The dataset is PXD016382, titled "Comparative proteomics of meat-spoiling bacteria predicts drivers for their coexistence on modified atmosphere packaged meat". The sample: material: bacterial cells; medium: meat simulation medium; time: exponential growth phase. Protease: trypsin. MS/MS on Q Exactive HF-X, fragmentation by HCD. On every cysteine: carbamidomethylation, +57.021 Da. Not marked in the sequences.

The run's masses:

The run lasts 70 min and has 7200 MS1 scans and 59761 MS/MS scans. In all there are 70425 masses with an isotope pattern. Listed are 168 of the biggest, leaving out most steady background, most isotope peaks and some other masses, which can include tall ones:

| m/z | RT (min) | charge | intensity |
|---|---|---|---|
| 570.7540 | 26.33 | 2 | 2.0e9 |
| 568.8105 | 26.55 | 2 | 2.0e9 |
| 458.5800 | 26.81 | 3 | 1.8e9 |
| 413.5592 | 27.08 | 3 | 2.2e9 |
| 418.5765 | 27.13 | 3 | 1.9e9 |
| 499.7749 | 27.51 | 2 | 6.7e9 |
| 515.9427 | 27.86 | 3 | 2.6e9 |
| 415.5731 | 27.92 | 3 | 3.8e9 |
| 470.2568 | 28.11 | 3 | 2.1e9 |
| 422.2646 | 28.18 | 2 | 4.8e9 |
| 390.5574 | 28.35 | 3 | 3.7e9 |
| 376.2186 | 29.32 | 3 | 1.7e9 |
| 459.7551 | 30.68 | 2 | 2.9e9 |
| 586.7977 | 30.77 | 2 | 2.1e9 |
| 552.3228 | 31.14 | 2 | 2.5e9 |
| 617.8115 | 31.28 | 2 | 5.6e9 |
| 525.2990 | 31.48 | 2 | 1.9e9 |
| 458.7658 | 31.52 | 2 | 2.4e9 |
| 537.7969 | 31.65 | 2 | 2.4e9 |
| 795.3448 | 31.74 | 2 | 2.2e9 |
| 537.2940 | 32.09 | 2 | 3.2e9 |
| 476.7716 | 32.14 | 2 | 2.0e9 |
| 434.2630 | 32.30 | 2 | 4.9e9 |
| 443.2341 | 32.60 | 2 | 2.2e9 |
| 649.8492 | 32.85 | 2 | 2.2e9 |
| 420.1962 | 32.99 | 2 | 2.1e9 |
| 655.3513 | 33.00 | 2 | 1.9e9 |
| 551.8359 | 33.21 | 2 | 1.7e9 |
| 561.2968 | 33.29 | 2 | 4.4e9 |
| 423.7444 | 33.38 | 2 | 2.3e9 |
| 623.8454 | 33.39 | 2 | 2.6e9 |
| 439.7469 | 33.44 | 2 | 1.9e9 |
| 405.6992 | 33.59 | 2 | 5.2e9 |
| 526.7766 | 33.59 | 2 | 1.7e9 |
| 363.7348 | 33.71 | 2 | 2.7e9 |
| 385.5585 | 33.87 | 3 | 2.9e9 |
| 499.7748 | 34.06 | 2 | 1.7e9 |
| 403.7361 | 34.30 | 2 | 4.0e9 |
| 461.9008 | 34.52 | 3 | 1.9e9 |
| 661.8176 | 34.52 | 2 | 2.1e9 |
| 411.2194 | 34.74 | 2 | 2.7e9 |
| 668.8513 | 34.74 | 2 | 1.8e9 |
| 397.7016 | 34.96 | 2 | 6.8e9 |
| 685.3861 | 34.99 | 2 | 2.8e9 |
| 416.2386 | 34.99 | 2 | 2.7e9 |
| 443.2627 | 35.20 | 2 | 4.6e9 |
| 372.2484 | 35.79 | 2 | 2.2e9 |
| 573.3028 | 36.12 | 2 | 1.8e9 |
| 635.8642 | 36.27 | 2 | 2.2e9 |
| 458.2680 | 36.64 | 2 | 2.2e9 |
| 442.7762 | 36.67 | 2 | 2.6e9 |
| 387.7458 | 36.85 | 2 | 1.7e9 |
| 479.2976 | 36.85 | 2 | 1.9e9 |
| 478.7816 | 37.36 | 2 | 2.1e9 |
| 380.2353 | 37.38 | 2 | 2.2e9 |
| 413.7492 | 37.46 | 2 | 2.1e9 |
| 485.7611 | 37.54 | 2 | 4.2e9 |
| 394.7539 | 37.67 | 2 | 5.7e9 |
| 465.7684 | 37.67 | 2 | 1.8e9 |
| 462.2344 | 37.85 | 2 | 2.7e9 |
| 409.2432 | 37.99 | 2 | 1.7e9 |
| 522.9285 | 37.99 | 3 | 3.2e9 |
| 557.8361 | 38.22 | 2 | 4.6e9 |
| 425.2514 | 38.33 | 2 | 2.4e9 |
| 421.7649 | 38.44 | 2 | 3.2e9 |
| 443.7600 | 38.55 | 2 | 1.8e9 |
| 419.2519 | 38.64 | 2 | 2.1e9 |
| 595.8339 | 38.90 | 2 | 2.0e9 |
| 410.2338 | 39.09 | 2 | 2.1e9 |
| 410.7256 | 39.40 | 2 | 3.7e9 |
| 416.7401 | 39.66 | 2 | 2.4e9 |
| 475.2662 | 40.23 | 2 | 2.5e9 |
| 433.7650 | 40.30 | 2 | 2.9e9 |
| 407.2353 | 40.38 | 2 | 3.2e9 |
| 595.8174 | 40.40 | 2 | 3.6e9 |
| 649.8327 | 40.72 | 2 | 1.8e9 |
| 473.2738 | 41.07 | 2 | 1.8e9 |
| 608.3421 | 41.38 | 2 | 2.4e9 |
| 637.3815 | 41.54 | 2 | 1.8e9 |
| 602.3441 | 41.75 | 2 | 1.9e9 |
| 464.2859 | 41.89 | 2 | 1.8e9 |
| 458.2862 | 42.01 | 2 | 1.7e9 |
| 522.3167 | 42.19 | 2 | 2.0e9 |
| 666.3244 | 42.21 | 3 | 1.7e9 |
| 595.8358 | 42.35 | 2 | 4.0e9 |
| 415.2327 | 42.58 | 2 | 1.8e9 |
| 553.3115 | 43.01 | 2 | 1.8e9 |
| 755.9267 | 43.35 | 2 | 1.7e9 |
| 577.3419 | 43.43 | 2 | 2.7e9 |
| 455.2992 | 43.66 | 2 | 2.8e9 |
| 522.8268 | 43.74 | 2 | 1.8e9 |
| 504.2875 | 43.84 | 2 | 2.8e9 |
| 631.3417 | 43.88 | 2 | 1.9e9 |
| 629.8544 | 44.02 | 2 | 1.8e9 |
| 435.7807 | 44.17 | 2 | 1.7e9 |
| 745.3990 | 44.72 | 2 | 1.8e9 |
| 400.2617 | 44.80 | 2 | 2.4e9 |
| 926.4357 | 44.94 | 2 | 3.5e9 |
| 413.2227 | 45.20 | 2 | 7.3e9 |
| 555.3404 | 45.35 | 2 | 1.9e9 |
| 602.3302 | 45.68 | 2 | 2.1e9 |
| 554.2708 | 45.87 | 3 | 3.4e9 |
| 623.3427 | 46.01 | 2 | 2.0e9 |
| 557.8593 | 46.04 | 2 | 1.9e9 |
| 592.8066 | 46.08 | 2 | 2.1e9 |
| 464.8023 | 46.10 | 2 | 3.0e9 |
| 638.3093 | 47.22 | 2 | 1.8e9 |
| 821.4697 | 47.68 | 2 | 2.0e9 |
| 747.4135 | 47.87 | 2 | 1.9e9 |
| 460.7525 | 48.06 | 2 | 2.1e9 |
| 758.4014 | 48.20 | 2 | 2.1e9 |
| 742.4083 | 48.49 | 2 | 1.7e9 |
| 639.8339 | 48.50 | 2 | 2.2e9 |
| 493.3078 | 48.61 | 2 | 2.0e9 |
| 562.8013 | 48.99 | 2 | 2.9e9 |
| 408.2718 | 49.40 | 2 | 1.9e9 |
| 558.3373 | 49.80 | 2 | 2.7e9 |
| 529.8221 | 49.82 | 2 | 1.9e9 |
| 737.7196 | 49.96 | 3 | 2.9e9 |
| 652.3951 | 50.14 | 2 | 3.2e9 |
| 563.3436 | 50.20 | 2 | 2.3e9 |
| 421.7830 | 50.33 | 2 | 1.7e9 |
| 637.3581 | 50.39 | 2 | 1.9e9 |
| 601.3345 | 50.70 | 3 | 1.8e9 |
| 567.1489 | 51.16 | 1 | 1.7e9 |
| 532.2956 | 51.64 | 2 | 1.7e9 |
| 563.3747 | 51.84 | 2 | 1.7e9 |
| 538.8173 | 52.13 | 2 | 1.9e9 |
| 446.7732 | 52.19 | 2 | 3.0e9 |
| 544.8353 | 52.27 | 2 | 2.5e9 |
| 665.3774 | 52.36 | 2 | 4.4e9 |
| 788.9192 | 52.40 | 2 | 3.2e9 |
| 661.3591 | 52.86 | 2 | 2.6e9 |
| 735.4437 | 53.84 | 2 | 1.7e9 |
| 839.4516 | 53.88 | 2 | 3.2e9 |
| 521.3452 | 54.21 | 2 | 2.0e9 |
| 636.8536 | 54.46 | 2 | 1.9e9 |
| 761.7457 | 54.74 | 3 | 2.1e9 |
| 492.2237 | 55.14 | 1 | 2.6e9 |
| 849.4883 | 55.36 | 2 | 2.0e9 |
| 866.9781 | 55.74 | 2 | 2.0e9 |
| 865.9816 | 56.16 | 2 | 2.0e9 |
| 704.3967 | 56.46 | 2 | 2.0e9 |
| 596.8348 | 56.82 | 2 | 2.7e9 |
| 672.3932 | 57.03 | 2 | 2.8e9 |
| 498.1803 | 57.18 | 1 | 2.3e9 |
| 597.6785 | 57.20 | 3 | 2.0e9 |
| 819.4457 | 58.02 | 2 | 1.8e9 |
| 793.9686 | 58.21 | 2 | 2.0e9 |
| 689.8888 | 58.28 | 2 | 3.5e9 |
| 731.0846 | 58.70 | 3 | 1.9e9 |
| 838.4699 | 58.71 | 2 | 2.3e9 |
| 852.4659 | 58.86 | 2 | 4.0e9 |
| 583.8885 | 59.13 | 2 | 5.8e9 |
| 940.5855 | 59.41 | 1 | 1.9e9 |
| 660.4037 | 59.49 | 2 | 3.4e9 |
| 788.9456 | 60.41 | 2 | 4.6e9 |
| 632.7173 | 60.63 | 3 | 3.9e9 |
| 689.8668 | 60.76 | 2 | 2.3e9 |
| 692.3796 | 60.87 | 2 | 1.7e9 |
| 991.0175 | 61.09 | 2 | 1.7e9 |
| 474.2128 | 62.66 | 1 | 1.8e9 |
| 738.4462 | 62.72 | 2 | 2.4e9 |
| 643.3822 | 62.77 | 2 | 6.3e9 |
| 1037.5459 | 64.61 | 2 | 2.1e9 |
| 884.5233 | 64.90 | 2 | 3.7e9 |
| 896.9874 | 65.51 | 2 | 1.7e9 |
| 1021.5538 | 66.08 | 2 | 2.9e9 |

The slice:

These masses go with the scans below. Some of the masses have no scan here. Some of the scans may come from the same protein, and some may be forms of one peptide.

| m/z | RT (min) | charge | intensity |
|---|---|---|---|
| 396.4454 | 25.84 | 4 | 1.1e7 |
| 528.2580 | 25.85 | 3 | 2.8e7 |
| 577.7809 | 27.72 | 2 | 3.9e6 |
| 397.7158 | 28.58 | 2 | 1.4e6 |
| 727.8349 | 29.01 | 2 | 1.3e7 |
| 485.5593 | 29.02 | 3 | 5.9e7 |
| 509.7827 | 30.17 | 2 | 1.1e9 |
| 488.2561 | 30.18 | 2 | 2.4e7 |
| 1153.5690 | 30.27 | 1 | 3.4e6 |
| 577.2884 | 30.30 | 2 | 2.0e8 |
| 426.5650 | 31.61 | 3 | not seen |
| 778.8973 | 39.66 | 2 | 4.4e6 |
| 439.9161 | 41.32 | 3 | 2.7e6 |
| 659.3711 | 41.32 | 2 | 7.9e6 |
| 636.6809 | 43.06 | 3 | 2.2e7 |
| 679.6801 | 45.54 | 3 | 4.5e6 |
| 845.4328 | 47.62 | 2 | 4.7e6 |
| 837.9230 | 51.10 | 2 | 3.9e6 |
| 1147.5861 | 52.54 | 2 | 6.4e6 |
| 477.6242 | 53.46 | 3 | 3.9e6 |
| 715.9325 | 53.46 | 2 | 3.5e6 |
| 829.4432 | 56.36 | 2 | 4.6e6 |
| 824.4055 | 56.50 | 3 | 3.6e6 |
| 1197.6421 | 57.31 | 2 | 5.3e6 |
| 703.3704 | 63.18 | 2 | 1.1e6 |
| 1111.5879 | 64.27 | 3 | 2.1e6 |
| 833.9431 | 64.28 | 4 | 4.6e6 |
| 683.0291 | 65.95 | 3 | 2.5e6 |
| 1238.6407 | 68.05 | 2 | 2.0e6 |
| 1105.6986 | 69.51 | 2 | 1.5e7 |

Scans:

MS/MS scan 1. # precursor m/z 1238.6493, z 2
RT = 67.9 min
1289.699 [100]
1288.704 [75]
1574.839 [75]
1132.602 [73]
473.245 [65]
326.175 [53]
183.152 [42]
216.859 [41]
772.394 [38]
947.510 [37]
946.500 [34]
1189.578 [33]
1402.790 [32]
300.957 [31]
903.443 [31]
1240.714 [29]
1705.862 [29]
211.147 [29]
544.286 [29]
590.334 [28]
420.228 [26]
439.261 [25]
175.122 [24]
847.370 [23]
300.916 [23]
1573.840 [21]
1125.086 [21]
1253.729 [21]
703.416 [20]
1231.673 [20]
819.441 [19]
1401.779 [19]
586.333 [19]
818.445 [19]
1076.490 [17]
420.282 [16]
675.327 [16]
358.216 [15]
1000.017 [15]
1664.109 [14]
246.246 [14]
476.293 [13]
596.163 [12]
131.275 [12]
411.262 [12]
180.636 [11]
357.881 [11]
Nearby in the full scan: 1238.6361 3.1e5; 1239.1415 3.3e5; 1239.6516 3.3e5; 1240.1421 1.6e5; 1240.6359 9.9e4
ID: LDPIFDAMGDIGVSVQDLNTSIR
Confidence in the match: 85%
From: DUF948 domain-containing protein (BTBSAS_200006, A0A1D2JX49)
Peaks accounted for: y1 at 175.122 | b3 at 326.175 | y3-NH3 at 358.216 | a4 at 411.262 | b4 at 439.261 | DPIF internal at 473.245 | y4 at 476.293 | PIFDA internal at 544.286 | b5 at 586.333 | y5 at 590.334 | PIFDAM internal at 675.327 | y6 at 703.416 | b7 at 772.394 | y7 at 818.445 | y7 iso1 at 819.441 | b8 at 903.443 | y8 at 946.500 | y8 iso1 at 947.510 | y10 at 1132.602 | y11 at 1231.673 | y12 at 1288.704 | y12 iso1 at 1289.699 | y13 at 1401.779 | y13 iso1 at 1402.790 | y15 at 1573.840

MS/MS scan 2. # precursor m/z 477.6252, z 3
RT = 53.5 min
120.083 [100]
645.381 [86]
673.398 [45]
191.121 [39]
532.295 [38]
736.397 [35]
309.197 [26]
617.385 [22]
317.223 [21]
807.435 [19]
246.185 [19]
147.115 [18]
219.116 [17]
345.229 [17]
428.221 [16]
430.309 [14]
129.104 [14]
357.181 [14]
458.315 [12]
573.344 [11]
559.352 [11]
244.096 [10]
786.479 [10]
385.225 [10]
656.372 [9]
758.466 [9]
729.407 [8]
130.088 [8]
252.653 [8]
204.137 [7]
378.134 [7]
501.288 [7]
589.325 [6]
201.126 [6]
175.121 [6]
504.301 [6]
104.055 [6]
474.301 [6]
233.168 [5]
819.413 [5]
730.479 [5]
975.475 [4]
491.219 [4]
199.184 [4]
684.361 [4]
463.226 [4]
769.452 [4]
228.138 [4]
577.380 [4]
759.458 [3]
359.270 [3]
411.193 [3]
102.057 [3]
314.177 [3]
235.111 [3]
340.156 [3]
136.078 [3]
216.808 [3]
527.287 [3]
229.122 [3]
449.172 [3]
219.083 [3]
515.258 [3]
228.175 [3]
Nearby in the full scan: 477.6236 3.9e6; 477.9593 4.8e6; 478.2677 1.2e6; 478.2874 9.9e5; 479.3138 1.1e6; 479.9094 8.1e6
ID: LRDFLINELAVK
Confidence in the match: 99%
From: Isocitrate dehydrogenase [NADP] (icd, A0A1D2KYG9)
Peaks accounted for: imm E at 102.057 | imm F at 120.083 | y1-H2O at 129.104 | y1-NH3 at 130.088 | y1 at 147.115 | IN internal at 228.138 | y2-H2O at 228.175 | NE internal at 244.096 | y2 at 246.185 | ELA internal at 314.177 | y3 at 317.223 | INE internal at 357.181 | b3 at 385.225 | NELA internal at 428.221 | y4 at 430.309 | a4 at 504.301 | b4 at 532.295 | y5 at 559.352 | a5 at 617.385 | b5 at 645.381 | y6-NH3 at 656.372 | y6 at 673.398 | b6 at 758.466 | y7-NH3 at 769.452 | y7 at 786.479

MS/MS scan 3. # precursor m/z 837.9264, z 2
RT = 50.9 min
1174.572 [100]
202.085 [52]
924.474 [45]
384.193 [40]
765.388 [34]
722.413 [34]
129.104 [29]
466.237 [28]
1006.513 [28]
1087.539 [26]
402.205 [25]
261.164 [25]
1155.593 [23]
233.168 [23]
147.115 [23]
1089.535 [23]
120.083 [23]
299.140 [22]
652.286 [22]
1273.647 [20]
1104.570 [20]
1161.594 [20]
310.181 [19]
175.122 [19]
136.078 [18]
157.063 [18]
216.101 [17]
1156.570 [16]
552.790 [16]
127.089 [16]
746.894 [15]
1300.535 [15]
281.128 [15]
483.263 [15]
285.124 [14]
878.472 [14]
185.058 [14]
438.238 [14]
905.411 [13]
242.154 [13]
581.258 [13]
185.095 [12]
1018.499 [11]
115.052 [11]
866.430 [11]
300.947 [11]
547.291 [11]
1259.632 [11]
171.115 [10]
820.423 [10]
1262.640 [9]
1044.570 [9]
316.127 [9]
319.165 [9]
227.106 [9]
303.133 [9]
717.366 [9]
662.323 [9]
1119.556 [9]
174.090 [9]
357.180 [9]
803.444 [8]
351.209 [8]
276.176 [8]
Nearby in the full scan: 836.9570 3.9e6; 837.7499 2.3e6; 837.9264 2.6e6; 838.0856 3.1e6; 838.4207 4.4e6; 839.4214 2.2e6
ID: VSNTVSYSN[Deamidated]AFMVVR
Confidence in the match: 90%
From: DUF948 domain-containing protein (BTBSAS_200006, A0A1D2JX49)
Peaks accounted for: imm F at 120.083 | imm Y at 136.078 | y1 at 175.122 | SNT-H2O internal at 285.124 | SNT internal at 303.133 | b4-H2O at 384.193 | b4 at 402.205 | b5-H2O at 483.263 | y6 at 722.413 | y7-NH3 at 820.423 | y8 at 924.474 | y9 at 1087.539 | y10-H2O at 1156.570 | y10 at 1174.572 | y11 at 1273.647

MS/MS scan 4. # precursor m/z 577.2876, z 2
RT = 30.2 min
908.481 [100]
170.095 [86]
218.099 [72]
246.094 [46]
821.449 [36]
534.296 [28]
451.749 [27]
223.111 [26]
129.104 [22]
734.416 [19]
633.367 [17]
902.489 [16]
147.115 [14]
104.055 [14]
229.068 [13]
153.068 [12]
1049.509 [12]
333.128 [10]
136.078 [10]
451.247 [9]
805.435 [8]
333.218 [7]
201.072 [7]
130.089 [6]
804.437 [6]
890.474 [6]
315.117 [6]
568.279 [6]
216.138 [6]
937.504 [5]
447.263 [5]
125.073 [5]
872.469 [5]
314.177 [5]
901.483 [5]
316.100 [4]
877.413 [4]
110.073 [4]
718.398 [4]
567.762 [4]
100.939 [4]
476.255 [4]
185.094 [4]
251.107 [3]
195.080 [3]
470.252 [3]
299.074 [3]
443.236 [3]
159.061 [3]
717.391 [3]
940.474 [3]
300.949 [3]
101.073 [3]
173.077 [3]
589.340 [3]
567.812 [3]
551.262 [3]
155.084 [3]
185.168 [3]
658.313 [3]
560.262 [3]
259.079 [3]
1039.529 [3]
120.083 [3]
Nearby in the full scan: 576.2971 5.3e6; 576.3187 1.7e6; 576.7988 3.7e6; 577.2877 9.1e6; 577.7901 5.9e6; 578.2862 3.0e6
ID: NMSSTVSNSVK
Confidence in the match: 99%
From: DUF948 domain-containing protein (BTBSAS_200006, A0A1D2JX49)
Peaks accounted for: imm M at 104.055 | y1-H2O at 129.104 | y1-NH3 at 130.089 | y1 at 147.115 | a2 at 218.099 | b2-NH3 at 229.068 | b2 at 246.094 | b3-H2O at 315.117 | b3-NH3 at 316.100 | b3 at 333.128 | y3 at 333.218 | y4 at 447.263 | y5 at 534.296 | parent-H2O++ at 568.279 | y6 at 633.367 | y7-NH3 at 717.391 | y7 at 734.416 | y8 at 821.449 | y9-H2O at 890.474 | y9 at 908.481 | y10 at 1039.529
Likely interfering peptide: SYPSQLSGGQK (2+), giving b2 at 251.107 | y5 at 476.255 | y6 at 589.340 | y8 at 804.437 | b9 at 877.413 | y9 at 901.483

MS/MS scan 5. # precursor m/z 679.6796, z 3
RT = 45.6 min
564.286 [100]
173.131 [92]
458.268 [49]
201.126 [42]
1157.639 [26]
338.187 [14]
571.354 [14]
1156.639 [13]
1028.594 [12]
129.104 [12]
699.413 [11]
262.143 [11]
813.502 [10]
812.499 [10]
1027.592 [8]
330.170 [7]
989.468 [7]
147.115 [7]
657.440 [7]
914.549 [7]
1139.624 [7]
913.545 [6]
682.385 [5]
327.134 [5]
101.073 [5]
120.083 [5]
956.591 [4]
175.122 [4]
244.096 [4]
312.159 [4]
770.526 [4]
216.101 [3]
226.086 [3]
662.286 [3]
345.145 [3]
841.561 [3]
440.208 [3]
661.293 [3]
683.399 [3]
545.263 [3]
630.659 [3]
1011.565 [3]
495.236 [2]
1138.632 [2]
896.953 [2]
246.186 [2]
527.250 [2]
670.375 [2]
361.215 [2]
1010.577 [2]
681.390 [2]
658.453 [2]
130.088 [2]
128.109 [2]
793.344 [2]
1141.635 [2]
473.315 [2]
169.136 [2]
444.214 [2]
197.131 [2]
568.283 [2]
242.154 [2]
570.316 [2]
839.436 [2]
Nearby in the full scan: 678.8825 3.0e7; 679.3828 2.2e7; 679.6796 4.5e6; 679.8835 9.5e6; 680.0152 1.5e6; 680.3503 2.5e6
ID: FPDTAAFAVKPVSEEGSER
Confidence in the match: 90%
From: Isocitrate dehydrogenase [NADP] (icd, A0A1D2KYG9)
Peaks accounted for: imm F at 120.083 | y1 at 175.122 | y4-NH3++ at 216.101 | y6-NH3++ at 345.145 | y9++ at 495.236 | y18+++ at 630.659 | y7 at 793.344 | y16++ at 839.436 | y17++ at 896.953 | y9 at 989.468
Likely interfering peptide: TVENTLQLPVDK (2+), giving y1 at 147.115 | b2 at 201.126 | y2 at 262.143 | b3 at 330.170 | y3 at 361.215 | b4 at 444.214 | y4 at 458.268 | b5 at 545.263 | y5 at 571.354 | y6 at 699.413 | y7 at 812.499 | y8 at 913.545 | y9 at 1027.592 | y10 at 1156.639

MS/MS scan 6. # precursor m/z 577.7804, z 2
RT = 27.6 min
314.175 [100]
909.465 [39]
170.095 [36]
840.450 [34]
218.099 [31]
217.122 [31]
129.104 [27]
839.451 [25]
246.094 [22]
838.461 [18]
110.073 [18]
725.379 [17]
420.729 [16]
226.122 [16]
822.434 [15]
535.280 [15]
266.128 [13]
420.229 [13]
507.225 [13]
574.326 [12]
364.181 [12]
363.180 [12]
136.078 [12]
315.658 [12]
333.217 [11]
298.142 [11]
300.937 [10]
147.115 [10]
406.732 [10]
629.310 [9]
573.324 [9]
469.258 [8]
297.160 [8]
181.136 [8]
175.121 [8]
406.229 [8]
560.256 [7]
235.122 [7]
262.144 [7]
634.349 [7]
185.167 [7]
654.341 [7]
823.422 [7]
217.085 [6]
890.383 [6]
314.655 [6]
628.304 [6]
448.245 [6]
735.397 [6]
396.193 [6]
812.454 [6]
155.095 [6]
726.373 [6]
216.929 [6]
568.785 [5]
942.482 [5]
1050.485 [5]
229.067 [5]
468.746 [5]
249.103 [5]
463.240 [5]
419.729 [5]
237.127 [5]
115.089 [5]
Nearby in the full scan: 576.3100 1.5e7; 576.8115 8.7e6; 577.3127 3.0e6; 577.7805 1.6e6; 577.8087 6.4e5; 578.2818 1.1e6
Against scan 4, this peptide measures about 0.99 Da heavier. Recurring here: that scan's b2, y1 and y3. Shifted by that mass: that scan's y4 to 448.245, y5 to 535.280, y6 to 634.349, y7 to 735.397, y8 to 822.434.
ID: NMSSTVSN[Deamidated]SVK
Confidence in the match: 98%
From: DUF948 domain-containing protein (BTBSAS_200006, A0A1D2JX49)
Peaks accounted for: y1-H2O at 129.104 | y1 at 147.115 | a2 at 218.099 | b2-NH3 at 229.067 | b2 at 246.094 | y3 at 333.217 | y4 at 448.245 | y5 at 535.280 | y6 at 634.349 | y7 at 735.397 | y8 at 822.434 | y9 at 909.465

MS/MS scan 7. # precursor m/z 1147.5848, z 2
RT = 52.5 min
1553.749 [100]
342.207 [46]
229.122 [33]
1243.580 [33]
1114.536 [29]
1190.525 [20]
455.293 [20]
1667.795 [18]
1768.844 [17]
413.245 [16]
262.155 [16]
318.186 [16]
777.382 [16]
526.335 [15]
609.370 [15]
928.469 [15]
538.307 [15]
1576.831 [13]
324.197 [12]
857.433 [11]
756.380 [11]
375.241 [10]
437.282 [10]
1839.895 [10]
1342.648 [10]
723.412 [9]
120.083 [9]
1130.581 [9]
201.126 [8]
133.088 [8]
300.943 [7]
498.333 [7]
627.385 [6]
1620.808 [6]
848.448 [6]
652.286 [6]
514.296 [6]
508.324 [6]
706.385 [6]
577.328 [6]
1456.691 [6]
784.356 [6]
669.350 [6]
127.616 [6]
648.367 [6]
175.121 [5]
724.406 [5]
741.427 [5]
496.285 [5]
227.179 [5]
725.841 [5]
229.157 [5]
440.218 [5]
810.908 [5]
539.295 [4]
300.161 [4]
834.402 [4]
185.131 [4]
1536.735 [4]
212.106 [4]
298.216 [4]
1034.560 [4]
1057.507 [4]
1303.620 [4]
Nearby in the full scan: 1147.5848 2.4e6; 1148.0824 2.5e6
ID: EVILATNPNVEGEATSMYISR
Confidence in the match: 99%
From: Recombination protein RecR (recR, A0A1D2KF78)
Peaks accounted for: y1 at 175.121 | LA internal at 185.131 | a2 at 201.126 | NP internal at 212.106 | IL internal at 227.179 | b2 at 229.122 | y2 at 262.155 | ILA internal at 298.216 | b3-H2O at 324.197 | b3 at 342.207 | y3 at 375.241 | b4-H2O at 437.282 | PNVE internal at 440.218 | b4 at 455.293 | a5 at 498.333 | b5-H2O at 508.324 | b5 at 526.335 | y4 at 538.307 | b6-H2O at 609.370 | b6 at 627.385 | y5 at 669.350 | b7-H2O at 723.412 | b7 at 741.427 | y6 at 756.380 | y14++ at 777.382 | y15++ at 834.402 | y7 at 857.433 | y8 at 928.469 | b10-NH3 at 1034.560 | y9 at 1057.507 | y10 at 1114.536 | y11 at 1243.580 | y12 at 1342.648 | y13 at 1456.691 | y14-NH3 at 1536.735 | y14 at 1553.749 | y15 at 1667.795 | y16 at 1768.844 | y17 at 1839.895

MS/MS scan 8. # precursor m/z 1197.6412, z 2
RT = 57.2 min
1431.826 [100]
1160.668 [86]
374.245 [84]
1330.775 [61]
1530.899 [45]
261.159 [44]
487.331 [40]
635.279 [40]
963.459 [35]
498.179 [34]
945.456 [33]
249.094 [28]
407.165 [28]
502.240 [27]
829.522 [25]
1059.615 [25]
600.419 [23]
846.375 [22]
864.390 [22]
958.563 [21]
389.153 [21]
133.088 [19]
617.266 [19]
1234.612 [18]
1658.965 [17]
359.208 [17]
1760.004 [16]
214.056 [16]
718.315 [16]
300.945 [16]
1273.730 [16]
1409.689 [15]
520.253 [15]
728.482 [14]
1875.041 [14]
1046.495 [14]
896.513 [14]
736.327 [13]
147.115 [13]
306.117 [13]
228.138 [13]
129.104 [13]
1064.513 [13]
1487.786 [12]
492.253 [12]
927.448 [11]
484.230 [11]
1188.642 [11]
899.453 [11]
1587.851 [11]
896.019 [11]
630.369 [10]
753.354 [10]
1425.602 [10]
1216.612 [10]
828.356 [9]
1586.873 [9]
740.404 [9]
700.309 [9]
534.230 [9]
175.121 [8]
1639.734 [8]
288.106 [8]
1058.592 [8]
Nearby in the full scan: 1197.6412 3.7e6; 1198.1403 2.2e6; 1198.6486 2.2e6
ID: TM[Oxidation]GTLDTQVTGITTETQLILNK
Confidence in the match: 99%
From: DUF948 domain-containing protein (BTBSAS_200006, A0A1D2JX49)
Peaks accounted for: y1-H2O at 129.104 | y1 at 147.115 | QV internal at 228.138 | b2 at 249.094 | y2 at 261.159 | b3-H2O at 288.106 | b3 at 306.117 | y3 at 374.245 | b4-H2O at 389.153 | b4 at 407.165 | y4 at 487.331 | a5 at 492.253 | b5-H2O at 502.240 | b5 at 520.253 | y5 at 600.419 | b6-H2O at 617.266 | b6 at 635.279 | b7-H2O at 718.315 | y6 at 728.482 | b7 at 736.327 | y7 at 829.522 | b8-H2O at 846.375 | b8 at 864.390 | b9-CH4SO at 899.453 | b9-H2O at 945.456 | y8 at 958.563 | b9 at 963.459 | b10-H2O at 1046.495 | y9 at 1059.615 | b10 at 1064.513 | y10 at 1160.668 | parent-H2O++ at 1188.642 | b12-H2O at 1216.612 | b12 at 1234.612 | y12 at 1330.775 | y13 at 1431.826 | y14 at 1530.899 | y15 at 1658.965 | y16 at 1760.004 | y17 at 1875.041

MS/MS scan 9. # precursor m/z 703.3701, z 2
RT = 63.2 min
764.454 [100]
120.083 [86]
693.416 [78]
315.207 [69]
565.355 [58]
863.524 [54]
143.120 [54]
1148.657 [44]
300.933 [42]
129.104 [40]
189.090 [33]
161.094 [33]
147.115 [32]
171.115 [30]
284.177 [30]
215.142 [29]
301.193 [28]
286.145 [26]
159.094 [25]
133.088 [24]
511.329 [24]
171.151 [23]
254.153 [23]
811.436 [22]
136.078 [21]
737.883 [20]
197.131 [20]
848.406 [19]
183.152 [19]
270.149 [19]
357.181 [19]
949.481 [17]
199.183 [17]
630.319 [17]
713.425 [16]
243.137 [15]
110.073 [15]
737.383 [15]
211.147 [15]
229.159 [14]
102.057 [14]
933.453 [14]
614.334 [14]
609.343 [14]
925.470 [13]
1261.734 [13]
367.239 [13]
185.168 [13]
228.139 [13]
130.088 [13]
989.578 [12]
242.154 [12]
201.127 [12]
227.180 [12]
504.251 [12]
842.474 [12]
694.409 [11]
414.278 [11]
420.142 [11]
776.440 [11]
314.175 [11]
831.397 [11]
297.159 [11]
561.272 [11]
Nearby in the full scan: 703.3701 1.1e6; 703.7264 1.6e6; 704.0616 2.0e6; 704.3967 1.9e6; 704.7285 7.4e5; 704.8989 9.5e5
ID: no confident match

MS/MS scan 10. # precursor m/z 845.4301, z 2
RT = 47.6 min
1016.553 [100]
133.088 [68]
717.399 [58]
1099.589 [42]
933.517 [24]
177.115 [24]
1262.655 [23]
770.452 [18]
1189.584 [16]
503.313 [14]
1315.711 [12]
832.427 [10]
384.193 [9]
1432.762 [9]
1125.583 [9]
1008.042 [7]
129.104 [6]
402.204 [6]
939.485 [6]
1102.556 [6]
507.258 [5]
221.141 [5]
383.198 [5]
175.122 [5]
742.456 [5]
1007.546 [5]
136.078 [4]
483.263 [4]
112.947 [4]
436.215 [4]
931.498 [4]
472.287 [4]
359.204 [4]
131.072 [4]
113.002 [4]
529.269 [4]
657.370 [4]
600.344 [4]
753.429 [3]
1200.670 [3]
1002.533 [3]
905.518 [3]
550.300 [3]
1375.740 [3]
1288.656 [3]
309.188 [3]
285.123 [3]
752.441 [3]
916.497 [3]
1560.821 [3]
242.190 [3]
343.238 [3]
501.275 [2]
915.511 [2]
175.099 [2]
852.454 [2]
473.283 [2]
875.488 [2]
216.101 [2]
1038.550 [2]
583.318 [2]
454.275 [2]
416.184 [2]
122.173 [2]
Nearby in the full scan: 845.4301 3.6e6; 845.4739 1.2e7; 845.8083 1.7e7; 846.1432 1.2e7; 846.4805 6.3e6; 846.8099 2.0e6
Relative to scan 3, the neutral mass is about 15.01 Da heavier. The peaks in common include that scan's b4 and y1. Shifted by that mass: that scan's y8 to 939.485, y9 to 1102.556, y10 to 1189.584, y11 to 1288.656.
ID: VSNTVSYSNAFM[Oxidation]VVR
Confidence in the match: 90%
From: DUF948 domain-containing protein (BTBSAS_200006, A0A1D2JX49)
Peaks accounted for: imm Y at 136.078 | y1 at 175.122 | b4-H2O at 384.193 | b4 at 402.204 | a5 at 473.283 | b5-H2O at 483.263 | b5 at 501.275 | y7 at 852.454 | y8-CH4SO at 875.488 | y8 at 939.485 | y9-CH4SO at 1038.550 | y9 at 1102.556 | y10-CH4SO at 1125.583 | y10 at 1189.584 | y11 at 1288.656

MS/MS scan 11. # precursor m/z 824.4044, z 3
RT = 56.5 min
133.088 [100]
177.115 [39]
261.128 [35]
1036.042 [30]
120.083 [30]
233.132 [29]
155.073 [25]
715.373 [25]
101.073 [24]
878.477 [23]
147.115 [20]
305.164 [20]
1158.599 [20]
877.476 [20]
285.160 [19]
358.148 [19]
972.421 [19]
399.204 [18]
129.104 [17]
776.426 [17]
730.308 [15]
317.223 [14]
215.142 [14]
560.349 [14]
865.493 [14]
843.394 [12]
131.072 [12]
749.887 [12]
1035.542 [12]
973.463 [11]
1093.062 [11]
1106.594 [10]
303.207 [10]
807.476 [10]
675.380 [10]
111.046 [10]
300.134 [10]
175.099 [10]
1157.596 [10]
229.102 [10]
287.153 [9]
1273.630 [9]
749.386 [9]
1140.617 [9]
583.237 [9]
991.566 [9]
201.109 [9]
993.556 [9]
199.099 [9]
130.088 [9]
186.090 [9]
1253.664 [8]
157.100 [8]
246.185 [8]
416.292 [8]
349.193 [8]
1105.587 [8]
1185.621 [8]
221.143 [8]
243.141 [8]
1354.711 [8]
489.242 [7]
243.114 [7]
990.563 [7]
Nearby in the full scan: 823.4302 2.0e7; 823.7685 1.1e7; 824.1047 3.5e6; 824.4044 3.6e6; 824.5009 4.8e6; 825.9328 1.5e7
ID: EHNMAFLEPMEFQNTYAVAVK with an M+2 precursor
Confidence in the match: 99%
From: Probable ergothioneine transporter EgtUBC (CNY62_00480, A0A1D2LYL4)
Peaks accounted for: imm Q at 101.073 | imm F at 120.083 | y1-H2O at 129.104 | y1-NH3 at 130.088 | y1 at 147.115 | y2 at 246.185 | y3 at 317.223 | y4 at 416.292 | b5 at 583.237 | b6 at 730.308 | y13++ at 749.386 | y13++ iso1 at 749.887 | b7 at 843.394 | y8 at 865.493 | y9 at 993.556 | y10 at 1140.617

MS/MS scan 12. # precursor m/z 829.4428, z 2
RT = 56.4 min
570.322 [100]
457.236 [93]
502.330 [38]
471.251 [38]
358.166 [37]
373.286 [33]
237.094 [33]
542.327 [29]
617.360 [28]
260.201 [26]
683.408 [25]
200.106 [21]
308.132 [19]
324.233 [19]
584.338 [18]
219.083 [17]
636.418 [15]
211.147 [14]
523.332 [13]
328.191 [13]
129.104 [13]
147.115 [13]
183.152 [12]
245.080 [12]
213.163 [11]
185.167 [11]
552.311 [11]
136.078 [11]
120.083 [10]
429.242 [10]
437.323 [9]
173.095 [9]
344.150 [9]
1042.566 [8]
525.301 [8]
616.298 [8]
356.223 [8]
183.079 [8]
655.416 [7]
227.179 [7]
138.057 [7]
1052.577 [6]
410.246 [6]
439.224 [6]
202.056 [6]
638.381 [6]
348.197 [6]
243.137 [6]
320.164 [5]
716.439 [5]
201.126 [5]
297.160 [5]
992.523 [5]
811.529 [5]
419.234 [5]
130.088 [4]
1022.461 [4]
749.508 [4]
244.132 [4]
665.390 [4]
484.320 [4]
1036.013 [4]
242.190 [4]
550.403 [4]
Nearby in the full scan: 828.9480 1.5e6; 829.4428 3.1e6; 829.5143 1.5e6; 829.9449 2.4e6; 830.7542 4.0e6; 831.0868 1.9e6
ID: AQPILILNDGSEVAM[Oxidation]A
Confidence in the match: 90%
From: ATP-dependent Clp protease ATP-binding subunit ClpX (clpX, A0A1D2K6L5)
Peaks accounted for: y2-CH4SO at 173.095 | b2-NH3 at 183.079 | b2 at 200.106 | y2-H2O at 219.083 | y2 at 237.094 | y3-CH4SO at 244.132 | b3 at 297.160 | y3 at 308.132 | b4 at 410.246 | b5 at 523.332 | b6 at 636.418 | b7 at 749.508 | y10 at 1022.461

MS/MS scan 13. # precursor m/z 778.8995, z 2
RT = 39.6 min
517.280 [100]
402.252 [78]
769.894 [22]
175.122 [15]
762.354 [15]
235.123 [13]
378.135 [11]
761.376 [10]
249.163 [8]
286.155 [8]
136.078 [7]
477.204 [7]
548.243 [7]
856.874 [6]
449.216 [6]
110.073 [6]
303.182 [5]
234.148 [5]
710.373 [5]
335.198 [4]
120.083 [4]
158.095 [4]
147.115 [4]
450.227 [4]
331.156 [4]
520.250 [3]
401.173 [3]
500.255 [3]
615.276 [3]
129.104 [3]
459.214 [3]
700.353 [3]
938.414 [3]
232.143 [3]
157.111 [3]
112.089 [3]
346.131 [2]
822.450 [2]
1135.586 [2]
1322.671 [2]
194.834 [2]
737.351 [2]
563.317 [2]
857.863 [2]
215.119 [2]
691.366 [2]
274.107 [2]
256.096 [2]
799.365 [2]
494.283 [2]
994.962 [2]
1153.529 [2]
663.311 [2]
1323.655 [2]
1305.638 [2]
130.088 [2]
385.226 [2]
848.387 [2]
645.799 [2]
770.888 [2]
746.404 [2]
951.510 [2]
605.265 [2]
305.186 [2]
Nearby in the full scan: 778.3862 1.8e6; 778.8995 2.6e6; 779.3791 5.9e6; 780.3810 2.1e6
ID: HPNQEFIQIDTSK
Confidence in the match: 99%
From: ATP-dependent Clp protease ATP-binding subunit ClpX (clpX, A0A1D2K6L5)
Peaks accounted for: imm H at 110.073 | imm F at 120.083 | y1-H2O at 129.104 | y1-NH3 at 130.088 | y1 at 147.115 | y2 at 234.148 | b2 at 235.123 | b3-H2O at 331.156 | y3 at 335.198 | y4 at 450.227 | b4-H2O at 459.214 | y5 at 563.317 | y6 at 691.366 | y12++ at 710.373 | parent-H2O++ at 769.894 | b11-H2O at 1305.638 | y11 at 1322.671 | b11 at 1323.655
Likely interfering peptide: GTDFGGAQGSPIYASK (2+), giving b3 at 274.107 | y3 at 305.186 | y8 at 822.450 | y12 at 1135.586

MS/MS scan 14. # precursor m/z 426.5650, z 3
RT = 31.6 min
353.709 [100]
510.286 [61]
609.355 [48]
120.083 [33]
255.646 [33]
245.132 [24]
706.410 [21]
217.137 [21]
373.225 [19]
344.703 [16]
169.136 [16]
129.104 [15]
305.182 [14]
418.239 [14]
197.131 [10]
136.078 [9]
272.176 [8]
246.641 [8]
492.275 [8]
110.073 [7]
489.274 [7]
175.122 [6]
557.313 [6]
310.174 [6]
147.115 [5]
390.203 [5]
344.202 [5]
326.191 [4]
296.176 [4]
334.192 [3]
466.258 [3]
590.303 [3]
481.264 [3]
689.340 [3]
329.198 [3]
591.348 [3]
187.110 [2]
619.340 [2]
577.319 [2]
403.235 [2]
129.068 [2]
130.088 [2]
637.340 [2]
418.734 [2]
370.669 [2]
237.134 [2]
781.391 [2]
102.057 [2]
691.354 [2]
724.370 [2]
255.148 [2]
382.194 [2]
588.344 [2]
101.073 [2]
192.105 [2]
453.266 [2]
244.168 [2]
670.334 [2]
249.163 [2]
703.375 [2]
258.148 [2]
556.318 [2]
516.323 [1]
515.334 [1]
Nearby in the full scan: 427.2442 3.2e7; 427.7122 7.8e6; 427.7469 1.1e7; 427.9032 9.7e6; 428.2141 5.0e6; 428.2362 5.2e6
ID: CKITADVVNEK with an M+1 precursor
Confidence in the match: 85%
From: ATP-dependent Clp protease ATP-binding subunit ClpX (clpX, A0A1D2K6L5)
Peaks accounted for: imm E at 102.057 | y1-H2O at 129.104 | y1-NH3 at 130.088 | y1 at 147.115 | y2-H2O at 258.148 | y3 at 390.203 | y4 at 489.274 | y5 at 588.344 | b6 at 689.340 | y6 at 703.375

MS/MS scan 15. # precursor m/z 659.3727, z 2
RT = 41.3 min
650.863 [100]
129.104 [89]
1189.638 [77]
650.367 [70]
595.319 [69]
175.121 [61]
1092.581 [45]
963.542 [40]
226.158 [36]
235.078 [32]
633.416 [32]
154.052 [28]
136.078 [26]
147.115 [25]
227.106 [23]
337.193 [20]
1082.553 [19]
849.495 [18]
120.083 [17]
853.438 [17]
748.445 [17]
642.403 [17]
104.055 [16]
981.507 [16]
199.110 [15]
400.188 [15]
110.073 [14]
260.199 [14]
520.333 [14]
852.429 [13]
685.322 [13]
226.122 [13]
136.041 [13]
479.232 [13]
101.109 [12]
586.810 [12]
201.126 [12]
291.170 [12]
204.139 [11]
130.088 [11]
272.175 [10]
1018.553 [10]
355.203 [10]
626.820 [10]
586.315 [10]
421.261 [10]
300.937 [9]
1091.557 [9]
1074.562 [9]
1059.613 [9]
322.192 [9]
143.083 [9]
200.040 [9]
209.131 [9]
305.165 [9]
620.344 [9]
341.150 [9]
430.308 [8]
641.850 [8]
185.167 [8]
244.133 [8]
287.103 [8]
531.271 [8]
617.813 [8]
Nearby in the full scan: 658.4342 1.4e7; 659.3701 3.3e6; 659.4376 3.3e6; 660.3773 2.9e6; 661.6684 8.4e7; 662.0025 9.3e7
ID: KPENTDIVVFR
Confidence in the match: 99%
From: Isocitrate dehydrogenase [NADP] (icd, A0A1D2KYG9)
Peaks accounted for: a1 at 101.109 | imm F at 120.083 | y1 at 175.121 | PE-CO internal at 199.110 | b2-NH3 at 209.131 | b2 at 226.158 | PE internal at 227.106 | y2-NH3 at 305.165 | y2 at 322.192 | b3-H2O at 337.193 | PEN internal at 341.150 | b3 at 355.203 | y3 at 421.261 | y4 at 520.333 | y10-H2O++ at 586.315 | y10-NH3++ at 586.810 | y10++ at 595.319 | y5 at 633.416 | parent-H2O++ at 650.367 | parent-NH3++ at 650.863 | b6 at 685.322 | y6 at 748.445 | y7 at 849.495 | y8 at 963.542 | y9 at 1092.581 | y10 at 1189.638

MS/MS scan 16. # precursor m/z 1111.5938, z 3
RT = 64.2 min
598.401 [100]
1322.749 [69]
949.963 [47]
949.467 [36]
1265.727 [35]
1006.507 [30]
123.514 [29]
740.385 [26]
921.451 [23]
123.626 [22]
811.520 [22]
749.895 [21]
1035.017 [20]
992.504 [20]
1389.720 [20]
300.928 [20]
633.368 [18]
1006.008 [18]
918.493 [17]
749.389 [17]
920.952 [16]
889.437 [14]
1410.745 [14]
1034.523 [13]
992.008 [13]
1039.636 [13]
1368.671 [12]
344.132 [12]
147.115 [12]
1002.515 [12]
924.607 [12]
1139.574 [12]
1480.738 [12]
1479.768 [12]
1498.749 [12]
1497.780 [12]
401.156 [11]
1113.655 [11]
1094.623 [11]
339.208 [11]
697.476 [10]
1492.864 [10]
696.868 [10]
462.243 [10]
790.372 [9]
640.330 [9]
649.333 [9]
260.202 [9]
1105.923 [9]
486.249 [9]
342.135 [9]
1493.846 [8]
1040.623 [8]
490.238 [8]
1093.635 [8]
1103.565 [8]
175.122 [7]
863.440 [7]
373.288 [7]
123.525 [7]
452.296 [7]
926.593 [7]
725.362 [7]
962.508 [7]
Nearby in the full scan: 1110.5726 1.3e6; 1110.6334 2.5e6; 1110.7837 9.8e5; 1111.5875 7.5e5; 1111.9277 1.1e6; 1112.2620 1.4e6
ID: DFGGLYHVLHGTISPMDGIGPEDINVPQLLK
Confidence in the match: 90%
From: Recombination protein RecR (recR, A0A1D2KF78)
Peaks accounted for: y1 at 147.115 | y2 at 260.202 | PQL internal at 339.208 | PED internal at 342.135 | PMD internal at 344.132 | y3 at 373.288 | PMDG internal at 401.156 | PQLL internal at 452.296 | a5 at 462.243 | b5 at 490.238 | y5 at 598.401 | y11++ at 633.368 | b12-H2O++ at 640.330 | b12++ at 649.333 | b13-H2O++ at 696.868 | y6 at 697.476 | b14-H2O++ at 740.385 | b14++ at 749.389 | b14++ iso1 at 749.895 | b7 at 790.372 | y7 at 811.520 | b16++ at 863.440 | b8 at 889.437 | y17++ at 918.493 | b17++ at 920.952 | b17++ iso1 at 921.451 | y8 at 924.607 | b18++ at 949.467 | b18++ iso1 at 949.963 | b9 at 1002.515 | b19++ at 1006.008 | b19++ iso1 at 1006.507 | b20++ at 1034.523 | b20++ iso1 at 1035.017 | y9 at 1039.636 | parent-NH3+++ at 1105.923 | b10 at 1139.574 | y11 at 1265.727 | y12 at 1322.749 | b13 at 1410.745 | b14-H2O at 1479.768 | b28++ at 1480.738 | y14 at 1492.864 | b14 at 1497.780

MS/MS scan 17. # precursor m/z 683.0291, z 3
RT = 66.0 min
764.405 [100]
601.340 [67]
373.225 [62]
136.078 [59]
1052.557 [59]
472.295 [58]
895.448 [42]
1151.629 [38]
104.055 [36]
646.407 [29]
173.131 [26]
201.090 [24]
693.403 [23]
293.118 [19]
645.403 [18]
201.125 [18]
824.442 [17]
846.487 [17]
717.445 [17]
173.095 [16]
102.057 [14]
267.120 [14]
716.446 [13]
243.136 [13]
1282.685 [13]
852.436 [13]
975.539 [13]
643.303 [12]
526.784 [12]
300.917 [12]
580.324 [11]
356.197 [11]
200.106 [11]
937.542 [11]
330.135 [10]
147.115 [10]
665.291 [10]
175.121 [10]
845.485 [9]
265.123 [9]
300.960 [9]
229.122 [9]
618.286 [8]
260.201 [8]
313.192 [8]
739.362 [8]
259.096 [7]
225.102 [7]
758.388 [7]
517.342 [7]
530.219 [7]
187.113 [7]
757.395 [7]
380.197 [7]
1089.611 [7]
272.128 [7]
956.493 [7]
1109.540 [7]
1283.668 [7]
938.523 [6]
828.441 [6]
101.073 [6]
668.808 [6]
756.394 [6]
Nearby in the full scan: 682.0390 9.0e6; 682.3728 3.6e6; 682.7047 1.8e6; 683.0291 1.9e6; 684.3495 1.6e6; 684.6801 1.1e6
ID: SIIEHIMLDVMYEVPTR with an M+1 precursor
Confidence in the match: 99%
From: ATP-dependent Clp protease ATP-binding subunit ClpX (clpX, A0A1D2K6L5)
Peaks accounted for: imm E at 102.057 | imm M at 104.055 | imm Y at 136.078 | a2 at 173.131 | y1 at 175.121 | y3++ at 187.113 | b2 at 201.125 | LD internal at 229.122 | IE internal at 243.136 | YE-CO internal at 265.123 | YE internal at 293.118 | y3-NH3 at 356.197 | y3 at 373.225 | IEH internal at 380.197 | y4 at 472.295 | b9++ at 526.784 | b5 at 580.324 | y5 at 601.340 | b6 at 693.403 | y6 at 764.405 | b7 at 824.442 | y7 at 895.448 | b8 at 937.542 | b9 at 1052.557 | y9 at 1109.540 | b10 at 1151.629 | b11 at 1282.685

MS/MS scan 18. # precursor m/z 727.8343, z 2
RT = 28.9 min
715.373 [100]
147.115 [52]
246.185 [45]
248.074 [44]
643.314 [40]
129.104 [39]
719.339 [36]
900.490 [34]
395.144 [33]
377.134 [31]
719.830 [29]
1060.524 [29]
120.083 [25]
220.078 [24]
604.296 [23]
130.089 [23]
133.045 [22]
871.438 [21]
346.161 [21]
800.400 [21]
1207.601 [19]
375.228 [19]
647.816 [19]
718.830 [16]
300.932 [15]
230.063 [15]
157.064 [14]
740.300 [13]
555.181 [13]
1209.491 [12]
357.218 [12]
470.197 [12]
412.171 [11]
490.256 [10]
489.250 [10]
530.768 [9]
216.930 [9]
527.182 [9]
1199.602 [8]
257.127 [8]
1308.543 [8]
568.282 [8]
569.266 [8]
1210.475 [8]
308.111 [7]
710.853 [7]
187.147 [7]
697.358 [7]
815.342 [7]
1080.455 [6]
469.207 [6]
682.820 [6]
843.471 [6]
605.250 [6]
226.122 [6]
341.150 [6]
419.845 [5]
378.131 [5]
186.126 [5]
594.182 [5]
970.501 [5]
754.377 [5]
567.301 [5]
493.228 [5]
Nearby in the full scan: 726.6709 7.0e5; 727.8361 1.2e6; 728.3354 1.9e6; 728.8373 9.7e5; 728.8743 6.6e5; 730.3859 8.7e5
ID: CSFCGKPQDEVK
Confidence in the match: 99%
From: ATP-dependent Clp protease ATP-binding subunit ClpX (clpX, A0A1D2K6L5)
Peaks accounted for: imm F at 120.083 | y1-H2O at 129.104 | y1-NH3 at 130.089 | a1 at 133.045 | y1 at 147.115 | GK internal at 186.126 | a2 at 220.078 | PQ internal at 226.122 | b2-H2O at 230.063 | y2 at 246.185 | b2 at 248.074 | FC internal at 308.111 | PQD internal at 341.150 | CGK internal at 346.161 | y3-H2O at 357.218 | y3 at 375.228 | b3-H2O at 377.134 | b3 at 395.144 | PQDE internal at 470.197 | y4 at 490.256 | FCGK internal at 493.228 | a4 at 527.182 | y9++ at 530.768 | b4 at 555.181 | PQDEV internal at 569.266 | b5-H2O at 594.182 | y10++ at 604.296 | b10++ at 605.250 | y11++ at 647.816 | y6-H2O at 697.358 | y6 at 715.373 | parent-H2O++ at 718.830 | b6 at 740.300 | y7 at 843.471 | y8 at 900.490 | y9 at 1060.524 | b9 at 1080.455 | y10 at 1207.601 | b10 at 1209.491 | b11 at 1308.543

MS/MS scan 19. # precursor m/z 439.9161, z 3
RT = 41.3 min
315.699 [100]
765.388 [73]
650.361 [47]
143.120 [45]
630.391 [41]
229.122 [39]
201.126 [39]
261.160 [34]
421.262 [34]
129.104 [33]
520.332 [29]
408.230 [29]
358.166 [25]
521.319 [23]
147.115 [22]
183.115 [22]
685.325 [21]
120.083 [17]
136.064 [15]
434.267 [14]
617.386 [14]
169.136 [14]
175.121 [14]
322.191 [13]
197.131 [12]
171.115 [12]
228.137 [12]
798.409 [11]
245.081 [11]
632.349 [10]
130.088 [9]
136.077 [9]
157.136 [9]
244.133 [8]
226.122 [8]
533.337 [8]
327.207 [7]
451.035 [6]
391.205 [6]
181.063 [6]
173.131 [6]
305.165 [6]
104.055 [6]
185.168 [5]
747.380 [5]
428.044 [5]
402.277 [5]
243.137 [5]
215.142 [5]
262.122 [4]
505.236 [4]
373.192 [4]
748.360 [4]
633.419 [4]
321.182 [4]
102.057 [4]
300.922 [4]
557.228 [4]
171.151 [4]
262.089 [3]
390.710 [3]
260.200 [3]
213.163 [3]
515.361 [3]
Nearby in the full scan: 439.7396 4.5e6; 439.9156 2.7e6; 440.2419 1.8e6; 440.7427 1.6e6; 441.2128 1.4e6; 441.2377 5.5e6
Same neutral mass as scan 15, at another charge and at about the same time. Shared peaks include scan 15's b6, y1, y2, y3, y4 and y5.
ID: KPENTDIVVFR
Confidence in the match: 99%
From: Isocitrate dehydrogenase [NADP] (icd, A0A1D2KYG9)
Peaks accounted for: imm E at 102.057 | imm F at 120.083 | y1 at 175.121 | b4-H2O++ at 226.122 | y2-NH3 at 305.165 | y2 at 322.191 | a3 at 327.207 | y3 at 421.262 | y4 at 520.332 | y5 at 633.419 | b6 at 685.325 | b7 at 798.409

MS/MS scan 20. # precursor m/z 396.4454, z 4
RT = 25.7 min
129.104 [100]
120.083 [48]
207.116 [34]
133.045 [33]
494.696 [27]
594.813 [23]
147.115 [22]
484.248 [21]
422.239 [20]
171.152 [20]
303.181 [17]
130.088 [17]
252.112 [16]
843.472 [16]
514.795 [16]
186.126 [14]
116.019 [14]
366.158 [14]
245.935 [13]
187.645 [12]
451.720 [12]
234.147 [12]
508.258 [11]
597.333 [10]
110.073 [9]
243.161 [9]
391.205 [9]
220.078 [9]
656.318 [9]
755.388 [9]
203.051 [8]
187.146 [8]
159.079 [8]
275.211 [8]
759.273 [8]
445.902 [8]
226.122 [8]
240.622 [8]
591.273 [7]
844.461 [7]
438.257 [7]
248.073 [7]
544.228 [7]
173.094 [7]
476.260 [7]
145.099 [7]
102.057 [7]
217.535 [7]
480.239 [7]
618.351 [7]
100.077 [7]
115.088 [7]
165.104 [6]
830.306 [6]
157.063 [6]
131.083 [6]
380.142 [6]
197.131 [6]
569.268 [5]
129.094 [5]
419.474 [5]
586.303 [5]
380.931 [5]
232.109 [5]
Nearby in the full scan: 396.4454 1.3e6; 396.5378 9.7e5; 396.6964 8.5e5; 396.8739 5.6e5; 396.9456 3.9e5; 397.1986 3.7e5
Against scan 18, the neutral mass is about 128.10 Da heavier. Recurring here: scan 18's b2 and y1. Moved by the same mass, divided by the ion's charge: scan 18's y4 to 618.351 (y5 here), y6 to 843.472 (y7 here), y9++ to 594.813 (y10++ here).
ID: CSFCGKPQDEVKK
Confidence in the match: 99%
From: ATP-dependent Clp protease ATP-binding subunit ClpX (clpX, A0A1D2K6L5)
Peaks accounted for: imm E at 102.057 | imm F at 120.083 | y1-H2O at 129.104 | y1-NH3 at 130.088 | a1 at 133.045 | y1 at 147.115 | y3++ at 187.645 | a2 at 220.078 | y4-H2O++ at 243.161 | b2 at 248.073 | y2 at 275.211 | y7++ at 422.239 | y11+++ at 445.902 | y9++ at 514.795 | PQDEV internal at 569.268 | y10-NH3++ at 586.303 | y10++ at 594.813 | y5 at 618.351 | y7 at 843.472

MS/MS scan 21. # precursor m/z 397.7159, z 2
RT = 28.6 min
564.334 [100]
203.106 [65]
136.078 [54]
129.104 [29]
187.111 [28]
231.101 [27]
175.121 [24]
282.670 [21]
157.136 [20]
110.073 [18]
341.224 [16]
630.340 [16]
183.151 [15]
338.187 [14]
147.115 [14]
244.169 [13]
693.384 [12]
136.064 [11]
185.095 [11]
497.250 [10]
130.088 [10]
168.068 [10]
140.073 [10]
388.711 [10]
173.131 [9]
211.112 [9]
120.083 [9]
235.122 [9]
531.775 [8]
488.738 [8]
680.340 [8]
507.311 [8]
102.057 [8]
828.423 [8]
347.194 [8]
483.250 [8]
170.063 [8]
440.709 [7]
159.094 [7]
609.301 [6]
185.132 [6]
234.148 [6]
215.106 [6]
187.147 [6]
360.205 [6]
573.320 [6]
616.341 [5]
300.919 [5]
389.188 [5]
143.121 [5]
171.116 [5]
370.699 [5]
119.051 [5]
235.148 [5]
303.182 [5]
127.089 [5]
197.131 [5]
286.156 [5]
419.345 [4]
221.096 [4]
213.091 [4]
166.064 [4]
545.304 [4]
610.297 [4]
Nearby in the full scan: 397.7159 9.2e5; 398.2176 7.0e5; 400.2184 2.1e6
ID: TEGGFKR
Confidence in the match: 95%
From: Isocitrate dehydrogenase [NADP] (icd, A0A1D2KYG9)
Peaks accounted for: imm E at 102.057 | imm F at 120.083 | y1 at 175.121 | a2 at 203.106 | b2-H2O at 213.091 | b2 at 231.101 | y5++ at 282.670 | y6-H2O++ at 338.187 | y6++ at 347.194 | parent-H2O++ at 388.711 | y4 at 507.311 | y5 at 564.334 | y6 at 693.384

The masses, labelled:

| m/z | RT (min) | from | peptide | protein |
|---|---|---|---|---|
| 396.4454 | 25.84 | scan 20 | CSFCGKPQDEVKK | clpX |
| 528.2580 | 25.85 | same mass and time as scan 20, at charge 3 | CSFCGKPQDEVKK | clpX |
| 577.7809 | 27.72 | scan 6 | NMSSTVSN[Deamidated]SVK | DUF948 domain-containing protein (A0A1D2JX49) |
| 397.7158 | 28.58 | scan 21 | TEGGFKR | icd |
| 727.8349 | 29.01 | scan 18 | CSFCGKPQDEVK | clpX |
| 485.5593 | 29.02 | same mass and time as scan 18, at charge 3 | CSFCGKPQDEVK | clpX |
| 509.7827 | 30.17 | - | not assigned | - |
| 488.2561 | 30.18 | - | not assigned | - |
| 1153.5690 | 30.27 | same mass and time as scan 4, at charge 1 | NMSSTVSNSVK | DUF948 domain-containing protein (A0A1D2JX49) |
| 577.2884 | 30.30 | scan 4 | NMSSTVSNSVK | DUF948 domain-containing protein (A0A1D2JX49) |
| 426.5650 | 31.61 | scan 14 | CKITADVVNEK with an M+1 precursor | clpX |
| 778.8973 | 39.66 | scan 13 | HPNQEFIQIDTSK | clpX |
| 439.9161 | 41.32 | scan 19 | KPENTDIVVFR | icd |
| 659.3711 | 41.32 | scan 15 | KPENTDIVVFR | icd |
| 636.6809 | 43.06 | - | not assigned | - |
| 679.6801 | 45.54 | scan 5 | FPDTAAFAVKPVSEEGSER | icd |
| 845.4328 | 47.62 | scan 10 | VSNTVSYSNAFM[Oxidation]VVR | DUF948 domain-containing protein (A0A1D2JX49) |
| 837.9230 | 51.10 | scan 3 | VSNTVSYSN[Deamidated]AFMVVR | DUF948 domain-containing protein (A0A1D2JX49) |
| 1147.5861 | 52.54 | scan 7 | EVILATNPNVEGEATSMYISR | recR |
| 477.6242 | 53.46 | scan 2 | LRDFLINELAVK | icd |
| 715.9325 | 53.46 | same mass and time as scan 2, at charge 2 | LRDFLINELAVK | icd |
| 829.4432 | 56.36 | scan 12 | AQPILILNDGSEVAM[Oxidation]A | clpX |
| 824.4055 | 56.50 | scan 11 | EHNMAFLEPMEFQNTYAVAVK with an M+2 precursor | Probable ergothioneine transporter EgtUBC (A0A1D2LYL4) |
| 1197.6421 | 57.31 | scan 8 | TM[Oxidation]GTLDTQVTGITTETQLILNK | DUF948 domain-containing protein (A0A1D2JX49) |
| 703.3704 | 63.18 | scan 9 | not assigned | - |
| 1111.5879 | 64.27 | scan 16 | DFGGLYHVLHGTISPMDGIGPEDINVPQLLK | recR |
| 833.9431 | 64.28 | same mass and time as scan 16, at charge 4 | DFGGLYHVLHGTISPMDGIGPEDINVPQLLK | recR |
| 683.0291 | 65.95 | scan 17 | SIIEHIMLDVMYEVPTR with an M+1 precursor | clpX |
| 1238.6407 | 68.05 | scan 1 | LDPIFDAMGDIGVSVQDLNTSIR | DUF948 domain-containing protein (A0A1D2JX49) |
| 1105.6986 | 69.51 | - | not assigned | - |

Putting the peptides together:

- Scans 1, 3, 4, 6, 8 and 10: 4 peptides of DUF948 domain-containing protein (BTBSAS_200006, A0A1D2JX49). These scans cover residues 40-61, 76-109 and 115-129 of its 142 residues.
- Scans 2, 5, 15, 19 and 21: 4 peptides of Isocitrate dehydrogenase [NADP] (icd, A0A1D2KYG9). These scans cover residues 133-143, 165-176, 180-198 and 227-233 of its 422 residues.
- Scans 7 and 16: 2 peptides of Recombination protein RecR (recR, A0A1D2KF78). These scans cover residues 99-129 and 138-158 of its 198 residues.
- Scans 12, 13, 14, 17, 18 and 20: 6 peptides of ATP-dependent Clp protease ATP-binding subunit ClpX (clpX, A0A1D2K6L5). These scans cover residues 12-24, 229-241, 369-385 and 391-417 of its 417 residues.